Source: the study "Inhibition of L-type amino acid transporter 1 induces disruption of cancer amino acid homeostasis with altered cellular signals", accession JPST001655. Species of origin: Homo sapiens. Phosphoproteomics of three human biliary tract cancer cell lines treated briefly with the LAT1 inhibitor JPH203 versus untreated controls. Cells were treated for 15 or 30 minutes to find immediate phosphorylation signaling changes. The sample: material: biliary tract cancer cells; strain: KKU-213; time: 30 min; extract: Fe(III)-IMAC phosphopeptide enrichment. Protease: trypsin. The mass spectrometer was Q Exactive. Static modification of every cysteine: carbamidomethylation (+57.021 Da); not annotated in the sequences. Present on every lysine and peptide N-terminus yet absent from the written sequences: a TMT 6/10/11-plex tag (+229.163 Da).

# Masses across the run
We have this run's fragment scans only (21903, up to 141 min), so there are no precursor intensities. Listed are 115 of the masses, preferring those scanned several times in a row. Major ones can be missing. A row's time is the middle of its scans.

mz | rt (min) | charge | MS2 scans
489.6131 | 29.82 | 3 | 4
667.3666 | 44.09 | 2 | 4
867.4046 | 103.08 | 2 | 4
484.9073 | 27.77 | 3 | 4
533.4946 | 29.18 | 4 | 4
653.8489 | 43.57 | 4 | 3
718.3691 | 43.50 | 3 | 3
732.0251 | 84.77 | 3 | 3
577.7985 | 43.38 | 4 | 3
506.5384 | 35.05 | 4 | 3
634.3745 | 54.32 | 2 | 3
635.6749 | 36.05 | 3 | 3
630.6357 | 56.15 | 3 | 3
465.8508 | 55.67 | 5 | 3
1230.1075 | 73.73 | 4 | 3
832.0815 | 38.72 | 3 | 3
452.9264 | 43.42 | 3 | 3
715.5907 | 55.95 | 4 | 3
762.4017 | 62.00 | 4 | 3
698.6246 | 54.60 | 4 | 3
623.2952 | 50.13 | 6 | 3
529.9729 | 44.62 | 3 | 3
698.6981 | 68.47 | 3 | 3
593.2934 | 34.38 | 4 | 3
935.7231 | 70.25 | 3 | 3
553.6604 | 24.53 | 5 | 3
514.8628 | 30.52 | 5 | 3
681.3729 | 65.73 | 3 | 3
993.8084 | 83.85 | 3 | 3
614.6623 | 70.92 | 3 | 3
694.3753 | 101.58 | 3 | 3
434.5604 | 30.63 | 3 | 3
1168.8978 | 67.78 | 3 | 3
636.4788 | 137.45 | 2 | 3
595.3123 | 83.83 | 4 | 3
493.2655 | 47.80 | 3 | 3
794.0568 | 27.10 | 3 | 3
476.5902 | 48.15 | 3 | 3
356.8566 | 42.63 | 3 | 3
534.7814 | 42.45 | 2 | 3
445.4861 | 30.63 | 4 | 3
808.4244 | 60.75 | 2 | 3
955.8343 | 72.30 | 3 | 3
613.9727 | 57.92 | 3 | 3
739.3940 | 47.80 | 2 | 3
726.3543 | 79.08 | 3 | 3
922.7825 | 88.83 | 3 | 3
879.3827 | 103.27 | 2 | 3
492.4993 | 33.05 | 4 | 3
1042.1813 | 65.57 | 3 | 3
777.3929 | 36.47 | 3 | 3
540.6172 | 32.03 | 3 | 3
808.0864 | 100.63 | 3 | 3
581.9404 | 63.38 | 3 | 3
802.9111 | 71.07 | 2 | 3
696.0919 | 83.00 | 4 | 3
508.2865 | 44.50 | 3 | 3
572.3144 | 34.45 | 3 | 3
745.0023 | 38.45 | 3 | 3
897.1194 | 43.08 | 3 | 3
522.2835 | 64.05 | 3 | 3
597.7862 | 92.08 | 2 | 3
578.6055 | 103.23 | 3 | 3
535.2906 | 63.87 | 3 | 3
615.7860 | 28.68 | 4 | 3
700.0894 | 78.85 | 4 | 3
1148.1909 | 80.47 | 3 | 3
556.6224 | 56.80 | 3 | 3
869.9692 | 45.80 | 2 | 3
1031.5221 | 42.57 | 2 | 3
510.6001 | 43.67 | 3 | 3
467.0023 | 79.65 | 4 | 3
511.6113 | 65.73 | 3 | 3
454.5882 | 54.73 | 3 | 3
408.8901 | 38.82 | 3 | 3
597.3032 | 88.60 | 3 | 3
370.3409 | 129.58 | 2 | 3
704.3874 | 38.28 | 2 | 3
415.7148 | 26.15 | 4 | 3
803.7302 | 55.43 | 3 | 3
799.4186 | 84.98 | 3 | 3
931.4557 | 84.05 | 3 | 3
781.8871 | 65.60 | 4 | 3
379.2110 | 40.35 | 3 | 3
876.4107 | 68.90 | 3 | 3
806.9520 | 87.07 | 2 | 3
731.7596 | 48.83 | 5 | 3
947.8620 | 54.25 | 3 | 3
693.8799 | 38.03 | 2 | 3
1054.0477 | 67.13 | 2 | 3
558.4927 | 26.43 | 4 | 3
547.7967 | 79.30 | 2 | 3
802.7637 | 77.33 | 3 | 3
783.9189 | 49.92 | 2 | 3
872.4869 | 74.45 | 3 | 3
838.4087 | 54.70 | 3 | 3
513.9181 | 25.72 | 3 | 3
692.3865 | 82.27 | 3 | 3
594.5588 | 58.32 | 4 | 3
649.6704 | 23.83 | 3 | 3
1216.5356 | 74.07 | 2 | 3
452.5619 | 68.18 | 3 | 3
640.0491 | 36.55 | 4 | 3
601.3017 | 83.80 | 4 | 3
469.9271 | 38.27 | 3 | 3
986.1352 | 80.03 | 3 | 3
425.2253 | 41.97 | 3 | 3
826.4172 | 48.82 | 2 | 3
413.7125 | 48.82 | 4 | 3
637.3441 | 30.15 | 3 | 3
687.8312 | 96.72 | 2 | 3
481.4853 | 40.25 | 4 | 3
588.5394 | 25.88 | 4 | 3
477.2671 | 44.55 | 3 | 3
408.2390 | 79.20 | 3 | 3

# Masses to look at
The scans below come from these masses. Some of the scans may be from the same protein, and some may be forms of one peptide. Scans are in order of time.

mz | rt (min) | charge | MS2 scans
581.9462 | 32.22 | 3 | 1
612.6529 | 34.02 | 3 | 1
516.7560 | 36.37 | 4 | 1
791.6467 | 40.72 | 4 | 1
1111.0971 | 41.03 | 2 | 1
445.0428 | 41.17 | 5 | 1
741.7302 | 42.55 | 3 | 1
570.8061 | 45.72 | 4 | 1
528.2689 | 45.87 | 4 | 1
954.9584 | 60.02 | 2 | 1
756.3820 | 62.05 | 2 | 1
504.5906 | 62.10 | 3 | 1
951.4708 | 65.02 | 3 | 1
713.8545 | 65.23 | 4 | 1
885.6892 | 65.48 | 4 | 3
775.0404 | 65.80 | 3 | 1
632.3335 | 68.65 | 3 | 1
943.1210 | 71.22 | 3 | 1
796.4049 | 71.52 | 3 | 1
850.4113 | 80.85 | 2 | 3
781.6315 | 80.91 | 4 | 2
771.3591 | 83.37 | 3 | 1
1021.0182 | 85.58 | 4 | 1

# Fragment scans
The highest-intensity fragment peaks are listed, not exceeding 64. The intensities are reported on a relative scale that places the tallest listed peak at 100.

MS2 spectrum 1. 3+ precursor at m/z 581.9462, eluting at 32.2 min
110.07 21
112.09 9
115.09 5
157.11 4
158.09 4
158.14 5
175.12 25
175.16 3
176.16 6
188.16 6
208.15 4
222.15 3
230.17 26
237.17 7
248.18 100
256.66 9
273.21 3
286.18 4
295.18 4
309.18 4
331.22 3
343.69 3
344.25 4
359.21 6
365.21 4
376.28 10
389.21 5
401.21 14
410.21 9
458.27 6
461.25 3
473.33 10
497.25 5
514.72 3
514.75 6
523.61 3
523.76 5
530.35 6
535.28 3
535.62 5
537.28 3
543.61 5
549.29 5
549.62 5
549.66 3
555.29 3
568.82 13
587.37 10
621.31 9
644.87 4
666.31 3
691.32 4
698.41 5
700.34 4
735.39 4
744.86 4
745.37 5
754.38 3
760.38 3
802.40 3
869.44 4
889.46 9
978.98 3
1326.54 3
Ion assignments: 112.09 is immonium R-NH3 | 222.15 is b2++ | 230.17 is intact tag | 237.17 is y2++ | 256.66 is b3-H2O++ | 309.18 is b4++ | 343.69 is b5-H3PO4++ | 376.28 is y1 | 401.21 is b6-H3PO4++ | 473.33 is y2 | 514.72 is b7++ | 530.35 is y3 | 549.29 is parent-H3PO4+++ | 587.37 is y4 | 698.41 is y5-H2O
Putative peptide: RGSSS[+79.9663]DEEGGPK
Assignment confidence: weak
Not ruled out: RGS[+79.9663]SSDEEGGPK (weak)
Too few site-determining ions to place the modification firmly.
Source protein: A-kinase anchor protein 12 (AKAP12, Q02952)

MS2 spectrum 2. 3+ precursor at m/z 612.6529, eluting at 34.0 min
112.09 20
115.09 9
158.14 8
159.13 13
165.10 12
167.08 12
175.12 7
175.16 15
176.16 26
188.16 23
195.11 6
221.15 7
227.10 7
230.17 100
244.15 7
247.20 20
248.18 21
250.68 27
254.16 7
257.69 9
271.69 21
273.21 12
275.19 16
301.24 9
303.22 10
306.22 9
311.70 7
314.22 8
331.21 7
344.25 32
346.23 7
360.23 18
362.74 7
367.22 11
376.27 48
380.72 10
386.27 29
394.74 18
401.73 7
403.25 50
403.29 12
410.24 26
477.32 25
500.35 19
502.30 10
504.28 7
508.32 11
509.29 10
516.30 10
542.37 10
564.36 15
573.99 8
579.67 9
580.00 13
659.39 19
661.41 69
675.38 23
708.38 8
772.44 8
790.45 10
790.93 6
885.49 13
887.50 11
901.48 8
Ion assignments: nothing assigned
Putative peptide: none found

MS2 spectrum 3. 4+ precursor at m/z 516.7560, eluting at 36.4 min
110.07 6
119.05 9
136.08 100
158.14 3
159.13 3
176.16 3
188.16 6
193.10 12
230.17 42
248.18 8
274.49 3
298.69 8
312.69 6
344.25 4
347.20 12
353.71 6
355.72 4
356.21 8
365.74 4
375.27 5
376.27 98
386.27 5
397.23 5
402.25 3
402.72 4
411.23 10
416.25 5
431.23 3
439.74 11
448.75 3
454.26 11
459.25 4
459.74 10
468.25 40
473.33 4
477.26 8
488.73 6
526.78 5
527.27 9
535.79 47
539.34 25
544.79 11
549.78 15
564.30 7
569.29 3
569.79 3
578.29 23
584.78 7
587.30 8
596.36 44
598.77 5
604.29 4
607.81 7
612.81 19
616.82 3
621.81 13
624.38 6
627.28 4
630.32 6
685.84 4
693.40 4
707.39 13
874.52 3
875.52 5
Ion assignments: 110.07 is immonium H | 136.08 is immonium Y | 230.17 is intact tag | 312.69 is b3++ | 347.20 is b4-H3PO4++ | 376.27 is y1 | 386.27 is b1 | 411.23 is b5-H3PO4++ | 439.74 is b6-H3PO4++ | 468.25 is b7-H3PO4++ | 488.73 is b6++ | 539.34 is y2 | 549.78 is b8-H3PO4++ | 578.29 is b9-H3PO4++ | 596.36 is y3 | 598.77 is b8++ | 621.81 is b10-H3PO4++ | 624.38 is b3 | 627.28 is b9++ | 685.84 is b11-H3PO4++ | 693.40 is b4-H3PO4 | 707.39 is y4-NH3
Putative peptide: RTHS[+79.9663]QGGYGSQGYK
Assignment confidence: very strong
Source protein: Phenylalanine--tRNA ligase alpha subunit (FARSA, Q9Y285)

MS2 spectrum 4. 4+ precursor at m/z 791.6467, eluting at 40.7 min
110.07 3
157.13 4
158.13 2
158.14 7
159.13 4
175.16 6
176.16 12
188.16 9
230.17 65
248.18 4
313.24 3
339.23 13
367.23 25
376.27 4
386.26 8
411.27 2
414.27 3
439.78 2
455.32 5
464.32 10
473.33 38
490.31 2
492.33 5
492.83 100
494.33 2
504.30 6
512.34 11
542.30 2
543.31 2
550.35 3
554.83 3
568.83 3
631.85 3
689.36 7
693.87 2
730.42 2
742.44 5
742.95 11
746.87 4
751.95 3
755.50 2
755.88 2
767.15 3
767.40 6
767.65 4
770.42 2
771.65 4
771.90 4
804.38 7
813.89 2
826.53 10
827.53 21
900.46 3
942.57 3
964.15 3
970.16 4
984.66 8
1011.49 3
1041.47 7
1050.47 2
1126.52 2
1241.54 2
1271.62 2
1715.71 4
Ion assignments: 110.07 is immonium H | 230.17 is intact tag | 339.23 is a1 | 367.23 is b1 | 376.27 is y1 | 411.27 is b3++ | 439.78 is b4++ | 455.32 is y2-H2O | 464.32 is y4++ | 473.33 is y2 | 492.83 is y5++ | 504.30 is b5++ | 512.34 is int(PKG) | 568.83 is b6++ | 631.85 is b8-H3PO4++ | 689.36 is b9-H3PO4++ | 746.87 is b10-H3PO4++ | 770.42 is int(PKGEE) | 804.38 is b11-H3PO4++ | 984.66 is y5
Putative peptide: HPKGEEGS[+79.9663]DDDETENGPKPK isolated at M+1
Assignment confidence: weak
Not ruled out: HPKGEEGSDDDET[+79.9663]EN[+0.9840]GPKPK (weak)
Source protein: RNA polymerase-associated protein CTR9 homolog (CTR9, Q6PD62)

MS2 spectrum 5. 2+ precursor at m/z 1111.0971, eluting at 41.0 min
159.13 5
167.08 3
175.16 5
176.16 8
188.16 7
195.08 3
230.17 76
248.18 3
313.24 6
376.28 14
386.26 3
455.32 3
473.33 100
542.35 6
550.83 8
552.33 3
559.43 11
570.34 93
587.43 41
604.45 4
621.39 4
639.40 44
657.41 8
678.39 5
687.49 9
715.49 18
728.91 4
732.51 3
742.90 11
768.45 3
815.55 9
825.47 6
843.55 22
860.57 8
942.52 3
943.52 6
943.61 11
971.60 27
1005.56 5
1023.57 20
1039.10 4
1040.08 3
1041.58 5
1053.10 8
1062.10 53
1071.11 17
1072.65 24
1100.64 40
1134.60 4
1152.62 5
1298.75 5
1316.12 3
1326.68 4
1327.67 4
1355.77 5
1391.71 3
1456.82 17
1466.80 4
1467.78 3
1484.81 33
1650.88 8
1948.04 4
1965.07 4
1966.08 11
Ion assignments: 230.17 is intact tag | 376.28 is y1 | 455.32 is y2-H2O | 473.33 is y2 | 542.35 is y3-H3PO4 | 559.43 is a1 | 587.43 is b1 | 639.40 is y4-H3PO4 | 678.39 is b8++ | 687.49 is a2 | 715.49 is b2 | 742.90 is b9++ | 768.45 is y5-H3PO4 | 815.55 is a3 | 825.47 is y6-H3PO4 | 843.55 is b3 | 943.61 is a4 | 971.60 is b4 | 1023.57 is y8-H3PO4 | 1062.10 is parent-H3PO4++ | 1072.65 is a5 | 1100.64 is b5 | 1152.62 is y9-H3PO4 | 1298.75 is b7 | 1355.77 is b8 | 1456.82 is a9 | 1466.80 is b9-H2O | 1467.78 is b9-NH3 | 1484.81 is b9 | 1650.88 is b11-H3PO4
Putative peptide: KQQQEPTGEPS[+79.9663]PK
Assignment confidence: very strong
Source protein: High mobility group protein HMGI-C (HMGA2, P52926)

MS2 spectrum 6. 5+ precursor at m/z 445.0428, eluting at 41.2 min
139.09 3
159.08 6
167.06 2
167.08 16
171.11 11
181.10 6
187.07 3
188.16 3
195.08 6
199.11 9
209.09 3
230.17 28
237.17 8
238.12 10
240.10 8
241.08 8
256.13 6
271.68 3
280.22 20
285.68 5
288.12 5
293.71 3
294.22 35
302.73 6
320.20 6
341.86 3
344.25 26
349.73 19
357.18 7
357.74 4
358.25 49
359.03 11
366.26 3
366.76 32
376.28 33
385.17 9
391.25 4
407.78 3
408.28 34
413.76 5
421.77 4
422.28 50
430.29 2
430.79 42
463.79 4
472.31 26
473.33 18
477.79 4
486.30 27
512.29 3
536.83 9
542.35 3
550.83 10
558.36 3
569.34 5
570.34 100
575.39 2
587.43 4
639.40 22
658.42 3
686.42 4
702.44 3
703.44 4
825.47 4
The same neutral mass as scan 5, in a different charge state and at about the same time. The peaks in common include that scan's b1, y1 and y2.
Ion assignments: 230.17 is intact tag | 237.17 is y2++ | 238.12 is int(PTG-H2O) | 256.13 is int(PTG) | 271.68 is y3-H3PO4++ | 288.12 is int(TGE) | 294.22 is b1++ | 320.20 is y4-H3PO4++ | 349.73 is b2-NH3++ | 358.25 is b2++ | 376.28 is y1 | 385.17 is int(EPTG) | 413.76 is b3-NH3++ | 422.28 is b3++ | 473.33 is y2 | 477.79 is b4-NH3++ | 486.30 is b4++ | 512.29 is y8-H3PO4++ | 542.35 is y3-H3PO4 | 550.83 is b5++ | 587.43 is b1 | 639.40 is y4-H3PO4 | 825.47 is y6-H3PO4
Putative peptide: KQQQEPTGEPS[+79.9663]PK
Assignment confidence: very strong
Source protein: High mobility group protein HMGI-C (HMGA2, P52926)

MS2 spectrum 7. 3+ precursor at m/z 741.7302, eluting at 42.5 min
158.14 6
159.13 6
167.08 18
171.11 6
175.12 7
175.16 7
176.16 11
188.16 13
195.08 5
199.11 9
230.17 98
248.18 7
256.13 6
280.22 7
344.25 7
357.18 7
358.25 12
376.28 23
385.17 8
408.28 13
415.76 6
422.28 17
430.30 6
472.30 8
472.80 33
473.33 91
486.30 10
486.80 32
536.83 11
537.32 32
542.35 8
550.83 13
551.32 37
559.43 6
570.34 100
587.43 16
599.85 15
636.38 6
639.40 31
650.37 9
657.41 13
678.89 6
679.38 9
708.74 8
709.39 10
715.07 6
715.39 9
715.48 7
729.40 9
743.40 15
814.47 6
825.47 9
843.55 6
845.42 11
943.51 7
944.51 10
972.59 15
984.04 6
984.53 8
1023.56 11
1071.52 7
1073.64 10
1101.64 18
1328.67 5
Ion assignments: 230.17 is intact tag | 358.25 is b2++ | 376.28 is y1 | 422.28 is b3++ | 473.33 is y2 | 486.80 is b4++ | 542.35 is y3-H2O | 551.32 is b5++ | 559.43 is a1 | 587.43 is b1 | 599.85 is b6++ | 639.40 is y4-H2O | 657.41 is y4 | 708.74 is parent-H3PO4+++ | 715.48 is b2 | 825.47 is y6-H2O | 843.55 is b3 | 972.59 is b4 | 1023.56 is y8-H3PO4 | 1073.64 is a5 | 1101.64 is b5
Putative peptide: KQQQ[+0.9840]EPT[+79.9663]GEPSPK isolated at M+1
Assignment confidence: strong
Source protein: High mobility group protein HMGI-C (HMGA2, P52926)

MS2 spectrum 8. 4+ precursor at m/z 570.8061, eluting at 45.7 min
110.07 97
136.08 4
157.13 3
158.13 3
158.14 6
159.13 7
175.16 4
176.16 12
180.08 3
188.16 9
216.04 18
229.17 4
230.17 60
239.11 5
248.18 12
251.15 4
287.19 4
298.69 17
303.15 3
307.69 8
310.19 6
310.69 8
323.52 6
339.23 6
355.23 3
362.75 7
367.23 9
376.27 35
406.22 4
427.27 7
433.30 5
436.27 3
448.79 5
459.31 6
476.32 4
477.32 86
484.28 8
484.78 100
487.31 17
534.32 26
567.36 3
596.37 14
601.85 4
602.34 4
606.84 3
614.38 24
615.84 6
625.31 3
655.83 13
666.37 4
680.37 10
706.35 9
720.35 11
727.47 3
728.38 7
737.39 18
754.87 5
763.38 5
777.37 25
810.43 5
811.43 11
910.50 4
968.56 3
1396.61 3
Ion assignments: 110.07 is immonium H | 136.08 is immonium Y | 216.04 is immonium Y(ph) | 230.17 is intact tag | 239.11 is int(HT) | 251.15 is int(LH) | 298.69 is y3-H2O++ | 307.69 is y3++ | 323.52 is b4+++ | 339.23 is a1 | 355.23 is y4-H2O++ | 362.75 is b2++ | 367.23 is b1 | 376.27 is y1 | 427.27 is b3++ | 459.31 is y2-H2O | 477.32 is y2 | 484.78 is b4++ | 487.31 is int(KE) | 534.32 is b5++ | 596.37 is y3-H2O | 602.34 is int(KED) | 614.38 is y3 | 655.83 is b6++ | 720.35 is b7++ | 727.47 is y4 | 777.37 is b8++ | 968.56 is b4
Putative peptide: HKEDVY[+79.9663]ENLHTK
Assignment confidence: very strong
Source protein: Tyrosine-protein phosphatase non-receptor type 6 (PTPN6, P29350)

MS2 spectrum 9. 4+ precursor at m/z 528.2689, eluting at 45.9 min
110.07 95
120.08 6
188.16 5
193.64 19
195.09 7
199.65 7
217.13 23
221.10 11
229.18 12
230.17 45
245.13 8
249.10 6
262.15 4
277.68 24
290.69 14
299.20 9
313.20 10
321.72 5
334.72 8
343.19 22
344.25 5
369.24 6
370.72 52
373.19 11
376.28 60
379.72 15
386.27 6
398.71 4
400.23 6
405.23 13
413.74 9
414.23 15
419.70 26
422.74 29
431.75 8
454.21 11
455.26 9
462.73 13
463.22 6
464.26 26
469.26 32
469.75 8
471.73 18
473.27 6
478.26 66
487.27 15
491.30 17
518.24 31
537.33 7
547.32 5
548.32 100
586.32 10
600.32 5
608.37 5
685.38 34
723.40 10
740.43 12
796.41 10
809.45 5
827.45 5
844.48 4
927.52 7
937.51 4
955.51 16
Ion assignments: 110.07 is immonium H | 120.08 is immonium F | 193.64 is b1++ | 195.09 is int(HG) | 217.13 is int(PF-CO) | 230.17 is intact tag | 245.13 is int(PF) | 277.68 is b3-H3PO4++ | 313.20 is b4-H3PO4++ | 343.19 is y4++ | 370.72 is b5-H3PO4++ | 373.19 is int(QPF) | 376.28 is y1 | 386.27 is b1 | 398.71 is y5-NH3++ | 414.23 is b6-H3PO4++ | 419.70 is b5++ | 454.21 is b6-H2O++ | 463.22 is b6++ | 478.26 is b7-H3PO4++ | 491.30 is y2 | 518.24 is b7-H2O++ | 548.32 is y3 | 600.32 is b9-H3PO4++ | 685.38 is y4 | 740.43 is b5-H3PO4 | 796.41 is y5-NH3 | 827.45 is b6-H3PO4 | 955.51 is b7-H3PO4
Putative peptide: RVS[+79.9663]ADSQPFQHGDK
Assignment confidence: very strong
Source protein: E3 ubiquitin-protein ligase MIB2 (MIB2, Q96AX9)

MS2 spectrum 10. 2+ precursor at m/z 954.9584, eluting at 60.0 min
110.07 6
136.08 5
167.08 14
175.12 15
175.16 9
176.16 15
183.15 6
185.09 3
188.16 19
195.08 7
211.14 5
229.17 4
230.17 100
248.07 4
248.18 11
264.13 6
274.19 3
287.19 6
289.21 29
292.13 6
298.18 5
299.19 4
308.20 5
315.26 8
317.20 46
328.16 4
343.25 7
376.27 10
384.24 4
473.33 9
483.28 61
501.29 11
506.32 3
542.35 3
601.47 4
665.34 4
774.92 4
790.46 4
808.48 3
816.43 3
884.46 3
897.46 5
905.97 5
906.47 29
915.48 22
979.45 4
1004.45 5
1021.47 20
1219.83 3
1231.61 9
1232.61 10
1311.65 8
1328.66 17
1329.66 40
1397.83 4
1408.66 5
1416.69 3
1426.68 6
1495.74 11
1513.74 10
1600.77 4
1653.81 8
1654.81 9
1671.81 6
Ion assignments: 175.12 is y1 | 230.17 is intact tag | 289.21 is a1 | 298.18 is int(PLS) | 308.20 is int(PPL) | 317.20 is b1 | 483.28 is b3-H3PO4 | 790.46 is b6-H3PO4 | 905.97 is parent-H3PO4++ | 1004.45 is y9-NH3 | 1021.47 is y9 | 1231.61 is y11 | 1232.61 is y11 M+1 | 1328.66 is y12
Putative peptide: SPS[+79.9663]PPLPLSCSNSTR
Assignment confidence: strong
Source protein: Coiled-coil domain-containing protein 34 (CCDC34, Q96HJ3)

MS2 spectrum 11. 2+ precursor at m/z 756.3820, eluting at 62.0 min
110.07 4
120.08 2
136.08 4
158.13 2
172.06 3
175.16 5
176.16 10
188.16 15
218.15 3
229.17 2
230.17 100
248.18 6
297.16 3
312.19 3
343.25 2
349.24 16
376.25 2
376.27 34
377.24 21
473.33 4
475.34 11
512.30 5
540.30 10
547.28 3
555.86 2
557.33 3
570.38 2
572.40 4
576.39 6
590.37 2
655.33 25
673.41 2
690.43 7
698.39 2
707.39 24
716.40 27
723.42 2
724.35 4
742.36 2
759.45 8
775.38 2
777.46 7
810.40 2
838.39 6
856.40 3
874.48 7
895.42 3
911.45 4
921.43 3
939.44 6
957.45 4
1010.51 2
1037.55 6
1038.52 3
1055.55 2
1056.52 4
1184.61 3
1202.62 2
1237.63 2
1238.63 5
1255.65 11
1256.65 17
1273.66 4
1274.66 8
Ion assignments: 120.08 is immonium F | 136.08 is immonium Y | 230.17 is intact tag | 349.24 is a1 | 376.27 is y1 | 377.24 is b1 | 475.34 is y2 | 512.30 is a2 | 540.30 is b2 | 576.39 is y3 | 655.33 is b3 | 673.41 is y4-NH3 | 690.43 is y4 | 707.39 is parent-H3PO4++ | 724.35 is b4-H3PO4 | 759.45 is y5-H3PO4 | 838.39 is b5-H3PO4 | 874.48 is y6-H3PO4 | 939.44 is b6-H3PO4 | 1037.55 is y7-H3PO4 | 1038.52 is b7-H3PO4
Putative peptide: FYDS[+79.9663]NTVK
Assignment confidence: very strong
Source protein: Serine/threonine-protein kinase PAK 2 (PAK2, Q13177)

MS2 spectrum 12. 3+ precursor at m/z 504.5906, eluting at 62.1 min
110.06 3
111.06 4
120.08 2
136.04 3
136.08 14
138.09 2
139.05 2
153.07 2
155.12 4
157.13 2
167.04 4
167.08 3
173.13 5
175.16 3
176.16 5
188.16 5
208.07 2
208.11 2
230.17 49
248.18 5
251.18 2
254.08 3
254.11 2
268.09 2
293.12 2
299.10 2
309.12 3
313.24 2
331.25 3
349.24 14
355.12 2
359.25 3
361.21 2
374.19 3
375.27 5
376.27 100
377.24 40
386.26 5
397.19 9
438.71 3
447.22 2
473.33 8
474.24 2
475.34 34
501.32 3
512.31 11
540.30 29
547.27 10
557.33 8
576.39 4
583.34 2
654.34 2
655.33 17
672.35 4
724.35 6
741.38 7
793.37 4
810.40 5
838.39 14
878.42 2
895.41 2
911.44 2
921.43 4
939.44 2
Same neutral mass as scan 11, at another charge and at about the same time. Shared peaks include scan 11's b1, b2, b3, y1, y2 and y3.
Ion assignments: 120.08 is immonium F | 136.08 is immonium Y | 230.17 is intact tag | 349.24 is a1 | 359.25 is y1-NH3 | 376.27 is y1 | 377.24 is b1 | 475.34 is y2 | 512.31 is a2 | 540.30 is b2 | 576.39 is y3 | 655.33 is b3 | 724.35 is b4-H3PO4 | 838.39 is b5-H3PO4 | 939.44 is b6-H3PO4
Putative peptide: FYDS[+79.9663]NTVK
Assignment confidence: very strong
Source protein: Serine/threonine-protein kinase PAK 2 (PAK2, Q13177)

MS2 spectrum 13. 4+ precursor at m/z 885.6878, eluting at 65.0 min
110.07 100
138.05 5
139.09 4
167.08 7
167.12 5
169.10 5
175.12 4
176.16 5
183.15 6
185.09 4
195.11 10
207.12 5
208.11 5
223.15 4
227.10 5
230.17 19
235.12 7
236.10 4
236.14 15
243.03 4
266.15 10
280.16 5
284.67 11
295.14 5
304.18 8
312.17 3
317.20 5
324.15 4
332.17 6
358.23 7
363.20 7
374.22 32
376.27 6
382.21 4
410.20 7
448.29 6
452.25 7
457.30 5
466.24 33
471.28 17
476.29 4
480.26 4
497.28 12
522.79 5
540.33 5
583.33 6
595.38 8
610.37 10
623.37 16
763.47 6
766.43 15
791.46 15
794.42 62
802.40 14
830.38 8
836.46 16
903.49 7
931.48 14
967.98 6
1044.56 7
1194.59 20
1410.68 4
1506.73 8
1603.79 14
Ion assignments: 110.07 is immonium H | 167.08 is int(PS-H2O) | 167.12 is int(PP-CO) | 169.10 is int(PA) | 175.12 is y1 | 185.09 is int(PS) | 195.11 is int(PP) | 207.12 is int(PH-CO) | 227.10 is int(PE) | 230.17 is intact tag | 235.12 is int(PH) | 312.17 is y3-NH3 | 317.20 is b1 | 324.15 is int(PPE) | 332.17 is int(PPH) | 374.22 is b2 | 410.20 is int(PPSQ) | 466.24 is b7++ | 471.28 is b3 | 480.26 is y5-NH3 | 497.28 is y5 | 522.79 is b8++ | 610.37 is y6 | 766.43 is a6 | 794.42 is b6 | 802.40 is y15++ | 836.46 is y8 | 903.49 is a7 | 931.48 is b7 | 967.98 is y18++ | 1044.56 is b8 | 1194.59 is y11 | 1506.73 is y14 | 1603.79 is y15
Putative peptide: SGPPPEHLPSS[+79.9663]PLPPHPPSQPCTPELPAGPR
Assignment confidence: moderate
Not ruled out: SGPPPEHLPS[+79.9663]SPLPPHPPSQPCTPELPAGPR (very weak)
Too few site-determining ions to place the modification firmly.
Source protein: Isoform 2 of Kinesin-like protein KIF18B (KIF18B, Q86Y91-6)

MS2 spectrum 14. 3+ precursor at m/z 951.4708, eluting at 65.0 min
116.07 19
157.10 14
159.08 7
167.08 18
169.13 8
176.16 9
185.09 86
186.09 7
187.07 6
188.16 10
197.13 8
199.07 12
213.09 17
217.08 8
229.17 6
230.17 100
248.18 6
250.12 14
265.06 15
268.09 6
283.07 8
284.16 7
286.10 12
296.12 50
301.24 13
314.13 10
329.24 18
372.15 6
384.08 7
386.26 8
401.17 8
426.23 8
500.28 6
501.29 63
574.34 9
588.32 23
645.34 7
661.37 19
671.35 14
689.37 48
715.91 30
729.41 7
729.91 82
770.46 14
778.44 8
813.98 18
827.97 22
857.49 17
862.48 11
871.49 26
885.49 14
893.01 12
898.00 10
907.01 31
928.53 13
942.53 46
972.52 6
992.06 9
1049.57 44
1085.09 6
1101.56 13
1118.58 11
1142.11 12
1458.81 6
Ion assignments: 116.07 is y1 | 159.08 is int(SA) | 169.13 is int(PV-CO) | 185.09 is y2-H3PO4 | 186.09 is int(AN) | 187.07 is int(DA) | 197.13 is int(PV) | 199.07 is int(SE-H2O) | 217.08 is int(SE) | 230.17 is intact tag | 265.06 is y2-H2O | 283.07 is y2 | 284.16 is int(PVS) | 301.24 is a1 | 314.13 is y3-H3PO4 | 329.24 is b1 | 372.15 is int(DANA) | 384.08 is int(SES[+79.9663]) | 386.26 is b2 | 401.17 is y4-H3PO4 | 426.23 is int(PVSAA) | 501.29 is b3 | 574.34 is int(SEK) | 588.32 is b4 | 661.37 is a5 | 671.35 is b5-H2O | 689.37 is b5 | 729.91 is b10++ | 770.46 is int(PVSEK) | 778.44 is b11++ | 827.97 is b12++ | 857.49 is a7 | 862.48 is b13-H2O++ | 871.49 is b13++ | 885.49 is b7 | 898.00 is b14-H2O++ | 907.01 is b14++ | 942.53 is b15++ | 972.52 is b8 | 992.06 is b16++ | 1049.57 is b17++ | 1085.09 is b18++ | 1101.56 is b9 | 1142.11 is b19++ | 1458.81 is b10
Putative peptide: VGDSTPVSEKPVSAAVDANASES[+79.9663]P
Assignment confidence: very strong
Source protein: Golgi reassembly-stacking protein 2 (GORASP2, Q9H8Y8)

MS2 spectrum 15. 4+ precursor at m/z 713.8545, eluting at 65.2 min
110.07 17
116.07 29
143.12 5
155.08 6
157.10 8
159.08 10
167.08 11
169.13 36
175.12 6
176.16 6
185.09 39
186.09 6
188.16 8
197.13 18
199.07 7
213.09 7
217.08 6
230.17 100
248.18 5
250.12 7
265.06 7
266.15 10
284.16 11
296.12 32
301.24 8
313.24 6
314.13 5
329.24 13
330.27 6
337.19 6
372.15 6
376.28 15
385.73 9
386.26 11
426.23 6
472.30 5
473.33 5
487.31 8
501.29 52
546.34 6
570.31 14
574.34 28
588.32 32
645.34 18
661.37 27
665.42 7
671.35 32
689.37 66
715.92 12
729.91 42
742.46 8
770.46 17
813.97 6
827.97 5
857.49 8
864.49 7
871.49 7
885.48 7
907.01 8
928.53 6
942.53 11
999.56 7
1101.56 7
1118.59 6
The same neutral mass as scan 14, at another charge and at about the same time. Recurring here: that scan's b7, b9, b10++, b12++, b13++, b14++, b15++ and y1.
Ion assignments: 116.07 is y1 | 159.08 is int(SA) | 169.13 is int(PV-CO) | 185.09 is y2-H3PO4 | 186.09 is int(AN) | 197.13 is int(PV) | 199.07 is int(SE-H2O) | 217.08 is int(SE) | 230.17 is intact tag | 265.06 is y2-H2O | 266.15 is int(PVS-H2O) | 284.16 is int(PVS) | 301.24 is a1 | 314.13 is y3-H3PO4 | 329.24 is b1 | 372.15 is int(DANA) | 386.26 is b2 | 426.23 is int(PVSAA) | 487.31 is int(EK) | 501.29 is b3 | 570.31 is b4-H2O | 574.34 is int(SEK) | 588.32 is b4 | 661.37 is a5 | 671.35 is b5-H2O | 689.37 is b5 | 729.91 is b10++ | 770.46 is int(PVSEK) | 827.97 is b12++ | 857.49 is a7 | 871.49 is b13++ | 885.48 is b7 | 907.01 is b14++ | 942.53 is b15++ | 1101.56 is b9
Putative peptide: VGDSTPVSEKPVSAAVDANASES[+79.9663]P
Assignment confidence: strong
Source protein: Golgi reassembly-stacking protein 2 (GORASP2, Q9H8Y8)

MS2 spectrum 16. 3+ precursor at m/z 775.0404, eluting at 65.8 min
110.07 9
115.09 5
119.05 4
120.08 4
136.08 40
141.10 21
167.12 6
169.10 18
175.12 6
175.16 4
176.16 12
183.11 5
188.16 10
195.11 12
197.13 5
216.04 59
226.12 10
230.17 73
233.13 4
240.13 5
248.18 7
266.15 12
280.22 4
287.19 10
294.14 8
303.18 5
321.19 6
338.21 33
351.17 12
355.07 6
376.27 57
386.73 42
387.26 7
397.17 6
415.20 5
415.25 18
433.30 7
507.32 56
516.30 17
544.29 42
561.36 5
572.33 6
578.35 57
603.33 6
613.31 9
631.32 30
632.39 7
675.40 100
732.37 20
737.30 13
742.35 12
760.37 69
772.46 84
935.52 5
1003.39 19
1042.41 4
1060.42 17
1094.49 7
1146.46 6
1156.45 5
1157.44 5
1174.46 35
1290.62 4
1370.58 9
Ion assignments: 136.08 is immonium Y | 141.10 is int(PA-CO) | 167.12 is int(PP-CO) | 169.10 is int(PA) | 195.11 is int(PP) | 216.04 is immonium Y(ph) | 230.17 is intact tag | 266.15 is int(PPA) | 287.19 is b1 | 338.21 is y4++ | 376.27 is y1 | 386.73 is y5++ | 387.26 is a2 | 415.25 is b2 | 507.32 is y2 | 516.30 is a3 | 544.29 is b3 | 578.35 is y3 | 603.33 is a4 | 613.31 is b4-H2O | 631.32 is b4 | 675.40 is y4 | 732.37 is a5 | 742.35 is b5-H2O | 760.37 is b5 | 772.46 is y5 | 935.52 is y6 | 1003.39 is b6 | 1042.41 is b7-H2O | 1060.42 is b7 | 1146.46 is a8 | 1156.45 is b8-H2O | 1157.44 is b8-H2O M+1 | 1174.46 is b8 | 1370.58 is b10-H2O
Putative peptide: GQESEY[+79.9663]GNITYPPAMK
Assignment confidence: very strong
Source protein: Tyrosine-protein phosphatase non-receptor type 6 (PTPN6, P29350)

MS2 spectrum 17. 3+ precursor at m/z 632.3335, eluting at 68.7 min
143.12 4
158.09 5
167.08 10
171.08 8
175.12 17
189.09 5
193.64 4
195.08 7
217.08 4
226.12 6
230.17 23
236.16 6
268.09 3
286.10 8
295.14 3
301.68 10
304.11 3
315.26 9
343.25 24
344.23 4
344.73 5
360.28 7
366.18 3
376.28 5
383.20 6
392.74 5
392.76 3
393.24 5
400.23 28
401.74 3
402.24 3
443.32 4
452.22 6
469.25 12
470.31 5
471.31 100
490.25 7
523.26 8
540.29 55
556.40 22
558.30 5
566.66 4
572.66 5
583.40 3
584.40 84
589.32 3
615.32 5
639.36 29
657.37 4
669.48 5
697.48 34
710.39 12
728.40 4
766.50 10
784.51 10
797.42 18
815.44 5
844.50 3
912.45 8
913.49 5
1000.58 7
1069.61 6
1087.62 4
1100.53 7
Ion assignments: 158.09 is y1-NH3 | 171.08 is int(ST-H2O) | 175.12 is y1 | 189.09 is int(ST) | 217.08 is int(TD) | 226.12 is int(PQ) | 230.17 is intact tag | 286.10 is int(STD-H2O) | 304.11 is int(STD) | 315.26 is a1 | 343.25 is b1 | 383.20 is y3-NH3 | 400.23 is y3 | 443.32 is a2 | 469.25 is y4-H3PO4 | 471.31 is b2 | 540.29 is y5-H3PO4 | 556.40 is a3 | 584.40 is b3 | 639.36 is y6-H3PO4 | 669.48 is a4 | 697.48 is b4 | 710.39 is y7-H3PO4 | 766.50 is b5-H2O | 784.51 is b5 | 797.42 is y8-H3PO4 | 912.45 is y9-H3PO4 | 1000.58 is b7 | 1069.61 is b8-H2O | 1087.62 is b8 | 1100.53 is y11-H3PO4
Putative peptide: IQIISTDSAVAS[+79.9663]PQR
Assignment confidence: very strong
Source protein: Nuclear receptor subfamily 2 group C member 2 (NR2C2, P49116)

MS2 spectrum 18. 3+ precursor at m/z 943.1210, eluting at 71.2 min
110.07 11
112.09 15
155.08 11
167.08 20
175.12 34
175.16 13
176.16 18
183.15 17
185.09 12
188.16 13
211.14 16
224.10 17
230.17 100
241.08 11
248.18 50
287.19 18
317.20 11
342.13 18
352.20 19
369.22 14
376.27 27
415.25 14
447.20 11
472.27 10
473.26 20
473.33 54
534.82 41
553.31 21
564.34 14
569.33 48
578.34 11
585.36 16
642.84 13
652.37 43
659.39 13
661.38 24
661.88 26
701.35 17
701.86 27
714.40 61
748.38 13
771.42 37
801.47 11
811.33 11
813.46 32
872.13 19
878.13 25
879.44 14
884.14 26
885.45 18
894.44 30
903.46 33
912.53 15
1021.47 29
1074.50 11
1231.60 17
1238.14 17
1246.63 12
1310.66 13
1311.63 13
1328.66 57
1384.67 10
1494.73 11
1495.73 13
Relative to scan 10, this peptide measures about 918.44 Da heavier. Shared peaks include that scan's y1, y9, y11 and y12.
Ion assignments: 112.09 is immonium R-NH3 | 175.12 is y1 | 230.17 is intact tag | 287.19 is b1 | 415.25 is b2 | 472.27 is b3 | 534.82 is b8++ | 569.33 is b9-H3PO4++ | 585.36 is b4 | 701.35 is b11-H3PO4++ | 701.86 is b11-H3PO4++ M+1 | 714.40 is b5 | 811.33 is y7 | 813.46 is b6 | 912.53 is b7 | 1021.47 is y9 | 1231.60 is y11 | 1311.63 is y12-NH3 | 1328.66 is y12 | 1494.73 is y14-H3PO4 | 1495.73 is y14-H3PO4 M+1
Putative peptide: GQGLEVVRS[+79.9663]PS[+79.9663]PPLPLSCSNSTR
Assignment confidence: very strong
Source protein: Coiled-coil domain-containing protein 34 (CCDC34, Q96HJ3)

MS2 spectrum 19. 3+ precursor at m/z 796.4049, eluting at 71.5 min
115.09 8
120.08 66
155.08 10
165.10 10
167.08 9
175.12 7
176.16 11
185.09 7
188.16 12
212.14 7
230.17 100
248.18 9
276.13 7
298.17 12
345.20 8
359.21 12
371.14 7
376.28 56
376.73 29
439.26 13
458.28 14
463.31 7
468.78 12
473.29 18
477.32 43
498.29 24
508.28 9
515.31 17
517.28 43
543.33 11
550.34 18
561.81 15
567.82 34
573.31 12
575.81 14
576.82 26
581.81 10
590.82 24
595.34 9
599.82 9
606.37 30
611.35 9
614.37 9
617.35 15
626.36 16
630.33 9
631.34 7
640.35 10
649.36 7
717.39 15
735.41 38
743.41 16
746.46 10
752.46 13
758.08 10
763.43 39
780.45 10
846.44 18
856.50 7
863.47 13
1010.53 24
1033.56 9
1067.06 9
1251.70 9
Ion assignments: 120.08 is immonium F | 167.08 is int(PS-H2O) | 185.09 is int(PS) | 230.17 is intact tag | 276.13 is int(FQ) | 298.17 is b3-NH3++ | 359.21 is b1 | 376.28 is y1 | 439.26 is b6++ | 477.32 is y2 | 498.29 is b2-NH3 | 515.31 is b2 | 517.28 is b8-H3PO4++ | 590.82 is b9-H3PO4++ | 595.34 is b3-NH3 | 606.37 is y3 | 640.35 is b10-H3PO4++ | 717.39 is y4-H2O | 735.41 is y4 | 752.46 is a5 | 763.43 is b5-NH3 | 780.45 is b5 | 846.44 is y5-NH3 | 863.47 is y5 | 1010.53 is y6 | 1033.56 is b8-H3PO4
Putative peptide: ERPPAPSS[+79.9663]FVFQEETK
Assignment confidence: moderate
Not ruled out: ERPPAPS[+79.9663]SFVFQEETK (very weak)
Too few site-determining ions to place the modification firmly.
Source protein: A-kinase anchor protein 12 (AKAP12, Q02952)

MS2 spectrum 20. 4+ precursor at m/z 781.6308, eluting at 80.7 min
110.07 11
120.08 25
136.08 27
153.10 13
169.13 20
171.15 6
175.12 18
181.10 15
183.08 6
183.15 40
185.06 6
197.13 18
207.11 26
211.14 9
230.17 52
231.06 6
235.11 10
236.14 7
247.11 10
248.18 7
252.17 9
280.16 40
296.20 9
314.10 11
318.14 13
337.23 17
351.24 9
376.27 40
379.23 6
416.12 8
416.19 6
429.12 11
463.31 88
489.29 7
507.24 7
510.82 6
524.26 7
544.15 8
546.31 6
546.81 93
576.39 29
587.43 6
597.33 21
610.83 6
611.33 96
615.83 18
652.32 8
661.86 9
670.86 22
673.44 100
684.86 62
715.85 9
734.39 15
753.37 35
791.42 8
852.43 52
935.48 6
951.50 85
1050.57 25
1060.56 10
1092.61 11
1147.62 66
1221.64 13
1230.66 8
Ion assignments: 120.08 is immonium F | 183.15 is int(LP-CO) | 211.14 is int(LP) | 230.17 is intact tag | 231.06 is int(DD) | 337.23 is y4++ | 351.24 is b3++ | 376.27 is y1 | 463.31 is y2 | 489.29 is b5++ | 546.81 is b6++ | 576.39 is y3 | 587.43 is b1 | 611.33 is b7++ | 673.44 is y4 | 684.86 is b8++ | 734.39 is b9++ | 791.42 is b10++ | 1092.61 is b6 | 1221.64 is b7
Putative peptide: KGGEFDEFVNDDT[+79.9663]DDDLPISK
Assignment confidence: very strong
Source protein: RNA polymerase-associated protein CTR9 homolog (CTR9, Q6PD62)

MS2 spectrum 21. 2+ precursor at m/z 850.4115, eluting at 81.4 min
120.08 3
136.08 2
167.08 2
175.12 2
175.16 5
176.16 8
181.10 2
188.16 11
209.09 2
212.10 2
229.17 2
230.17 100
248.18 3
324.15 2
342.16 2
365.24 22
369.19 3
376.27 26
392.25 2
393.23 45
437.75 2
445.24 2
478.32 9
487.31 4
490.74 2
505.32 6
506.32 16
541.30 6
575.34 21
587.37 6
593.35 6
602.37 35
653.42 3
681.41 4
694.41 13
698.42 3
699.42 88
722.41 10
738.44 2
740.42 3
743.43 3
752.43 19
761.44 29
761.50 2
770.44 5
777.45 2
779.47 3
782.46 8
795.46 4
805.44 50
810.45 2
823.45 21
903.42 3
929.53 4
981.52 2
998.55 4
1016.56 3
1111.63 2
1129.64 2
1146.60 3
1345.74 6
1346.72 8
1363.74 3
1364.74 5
Ion assignments: 120.08 is immonium F | 136.08 is immonium Y | 230.17 is intact tag | 324.15 is int(PPE) | 365.24 is a1 | 376.27 is y1 | 393.23 is b1 | 478.32 is a2 | 487.31 is y2-H2O | 505.32 is y2 | 506.32 is b2 | 575.34 is b3-H3PO4 | 602.37 is y3 | 681.41 is y4-H2O | 699.42 is y4 | 722.41 is b4-H3PO4 | 782.46 is y5-H3PO4 | 903.42 is b5-H3PO4 | 929.53 is y6-H3PO4
Putative peptide: YLS[+79.9663]FT[+79.9663]PPEK
Assignment confidence: very strong
Source protein: Serine/threonine-protein kinase PAK 2 (PAK2, Q13177)

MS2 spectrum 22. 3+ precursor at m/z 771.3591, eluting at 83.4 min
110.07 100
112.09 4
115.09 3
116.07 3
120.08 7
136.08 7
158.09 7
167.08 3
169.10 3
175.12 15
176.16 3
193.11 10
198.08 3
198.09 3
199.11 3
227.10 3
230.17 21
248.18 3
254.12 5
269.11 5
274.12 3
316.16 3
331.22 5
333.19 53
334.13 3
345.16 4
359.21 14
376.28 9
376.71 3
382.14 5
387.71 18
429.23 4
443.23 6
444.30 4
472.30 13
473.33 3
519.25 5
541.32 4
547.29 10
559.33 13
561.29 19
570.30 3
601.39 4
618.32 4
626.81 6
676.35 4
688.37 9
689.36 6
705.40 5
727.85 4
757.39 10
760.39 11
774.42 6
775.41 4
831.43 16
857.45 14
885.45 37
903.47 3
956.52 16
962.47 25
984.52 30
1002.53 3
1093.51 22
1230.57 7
Ion assignments: 110.07 is immonium H | 112.09 is immonium R-NH3 | 158.09 is y1-NH3 | 175.12 is y1 | 230.17 is intact tag | 269.11 is int(HM) | 274.12 is int(MAA) | 316.16 is y3-NH3 | 331.22 is a1 | 333.19 is y3 | 334.13 is int(MMA) | 345.16 is int(MAAA) | 359.21 is b1 | 444.30 is a2 | 472.30 is b2 | 519.25 is y5 | 541.32 is b3-H2O | 559.33 is b3 | 561.29 is b8-H3PO4++ | 618.32 is y6 | 626.81 is b9-H3PO4++ | 688.37 is b4 | 689.36 is y7 | 727.85 is b11-H3PO4++ | 757.39 is b5-H3PO4 | 760.39 is y8 | 831.43 is y9 | 885.45 is b6-H3PO4 | 962.47 is y10 | 984.52 is b7-H3PO4 | 1093.51 is y11 | 1230.57 is y12
Putative peptide: ELSES[+79.9663]QVHMMAAAVADGTR
Assignment confidence: very strong
Source protein: A-kinase anchor protein 12 (AKAP12, Q02952)

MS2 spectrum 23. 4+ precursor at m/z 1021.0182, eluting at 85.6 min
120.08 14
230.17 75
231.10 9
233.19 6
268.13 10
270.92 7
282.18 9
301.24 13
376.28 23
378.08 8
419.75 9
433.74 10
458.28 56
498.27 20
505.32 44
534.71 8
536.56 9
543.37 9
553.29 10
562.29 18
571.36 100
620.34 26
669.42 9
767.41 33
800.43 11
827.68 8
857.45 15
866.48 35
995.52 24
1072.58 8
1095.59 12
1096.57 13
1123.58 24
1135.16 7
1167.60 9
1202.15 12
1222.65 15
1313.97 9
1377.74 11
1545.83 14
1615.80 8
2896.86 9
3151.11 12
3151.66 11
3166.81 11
Ion assignments: 120.08 is immonium F | 230.17 is intact tag | 231.10 is int(TE) | 282.18 is int(APL) | 301.24 is a1 | 376.28 is y1 | 433.74 is y5++ | 458.28 is b2 | 498.27 is y6++ | 505.32 is y2 | 543.37 is a3 | 571.36 is b3 | 620.34 is y3 | 767.41 is y4 | 800.43 is int(PSEEK) | 866.48 is y5 | 995.52 is y6 | 1072.58 is y15-NH3++ | 1096.57 is y7 | 1123.58 is b8-H3PO4 | 1167.60 is y8 | 1222.65 is b9-H3PO4 | 1377.74 is y10 | 1545.83 is y12
Putative peptide: VELPS[+79.9663]EEQVSGSQGPSEEKPAPLATEVFDEK
Assignment confidence: strong
Source protein: A-kinase anchor protein 12 (AKAP12, Q02952)

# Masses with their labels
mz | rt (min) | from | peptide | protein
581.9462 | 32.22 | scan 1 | RGSSS[+79.9663]DEEGGPK (site uncertain) | AKAP12
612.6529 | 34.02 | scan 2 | unknown | -
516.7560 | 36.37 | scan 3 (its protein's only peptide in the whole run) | RTHS[+79.9663]QGGYGSQGYK | FARSA (rests on one peptide)
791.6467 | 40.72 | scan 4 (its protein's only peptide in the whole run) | HPKGEEGS[+79.9663]DDDETENGPKPK isolated at M+1 (modification uncertain) | CTR9 (rests on one peptide)
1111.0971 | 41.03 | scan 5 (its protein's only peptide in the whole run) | KQQQEPTGEPS[+79.9663]PK | HMGA2 (rests on one peptide)
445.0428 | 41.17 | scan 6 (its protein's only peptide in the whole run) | KQQQEPTGEPS[+79.9663]PK | HMGA2 (rests on one peptide)
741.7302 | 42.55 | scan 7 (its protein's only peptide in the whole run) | KQQQ[+0.9840]EPT[+79.9663]GEPSPK isolated at M+1 | HMGA2 (rests on one peptide)
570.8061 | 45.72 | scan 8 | HKEDVY[+79.9663]ENLHTK | PTPN6
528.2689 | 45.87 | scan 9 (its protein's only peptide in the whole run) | RVS[+79.9663]ADSQPFQHGDK | MIB2 (rests on one peptide)
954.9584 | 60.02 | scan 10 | SPS[+79.9663]PPLPLSCSNSTR | CCDC34
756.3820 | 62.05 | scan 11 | FYDS[+79.9663]NTVK | PAK2
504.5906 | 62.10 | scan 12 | FYDS[+79.9663]NTVK | PAK2
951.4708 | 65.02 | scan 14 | VGDSTPVSEKPVSAAVDANASES[+79.9663]P | GORASP2
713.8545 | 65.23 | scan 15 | VGDSTPVSEKPVSAAVDANASES[+79.9663]P | GORASP2
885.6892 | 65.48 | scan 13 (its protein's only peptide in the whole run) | SGPPPEHLPSS[+79.9663]PLPPHPPSQPCTPELPAGPR (site uncertain) | KIF18B (rests on one peptide)
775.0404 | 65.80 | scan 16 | GQESEY[+79.9663]GNITYPPAMK | PTPN6
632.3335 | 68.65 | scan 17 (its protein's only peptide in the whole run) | IQIISTDSAVAS[+79.9663]PQR | NR2C2 (rests on one peptide)
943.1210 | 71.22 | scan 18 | GQGLEVVRS[+79.9663]PS[+79.9663]PPLPLSCSNSTR | CCDC34
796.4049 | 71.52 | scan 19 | ERPPAPSS[+79.9663]FVFQEETK (site uncertain) | AKAP12
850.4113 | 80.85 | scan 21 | YLS[+79.9663]FT[+79.9663]PPEK | PAK2
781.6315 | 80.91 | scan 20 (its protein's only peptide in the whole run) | KGGEFDEFVNDDT[+79.9663]DDDLPISK | CTR9 (rests on one peptide)
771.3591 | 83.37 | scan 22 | ELSES[+79.9663]QVHMMAAAVADGTR | AKAP12
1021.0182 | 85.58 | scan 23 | VELPS[+79.9663]EEQVSGSQGPSEEKPAPLATEVFDEK | AKAP12

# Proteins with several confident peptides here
- Scans 1, 19, 22 and 23: 4 peptides of A-kinase anchor protein 12 (AKAP12, Q02952). These scans cover residues 377-407, 694-705, 883-901 and 1219-1234 of its 1782 residues.
- Scans 4 and 20: 2 peptides of RNA polymerase-associated protein CTR9 homolog (CTR9, Q6PD62). These scans cover residues 913-933 and 963-982 of its 1173 residues.
- Scans 8 and 16: 2 peptides of Tyrosine-protein phosphatase non-receptor type 6 (PTPN6, P29350). These scans cover residues 531-546 and 559-570 of its 595 residues.
- Scans 10 and 18: 2 peptides of Coiled-coil domain-containing protein 34 (CCDC34, Q96HJ3). These scans cover residues 42-64 of its 373 residues.
- Scans 11, 12 and 21: 2 peptides of Serine/threonine-protein kinase PAK 2 (PAK2, Q13177). These scans cover residues 129-136 and 139-147 of its 524 residues.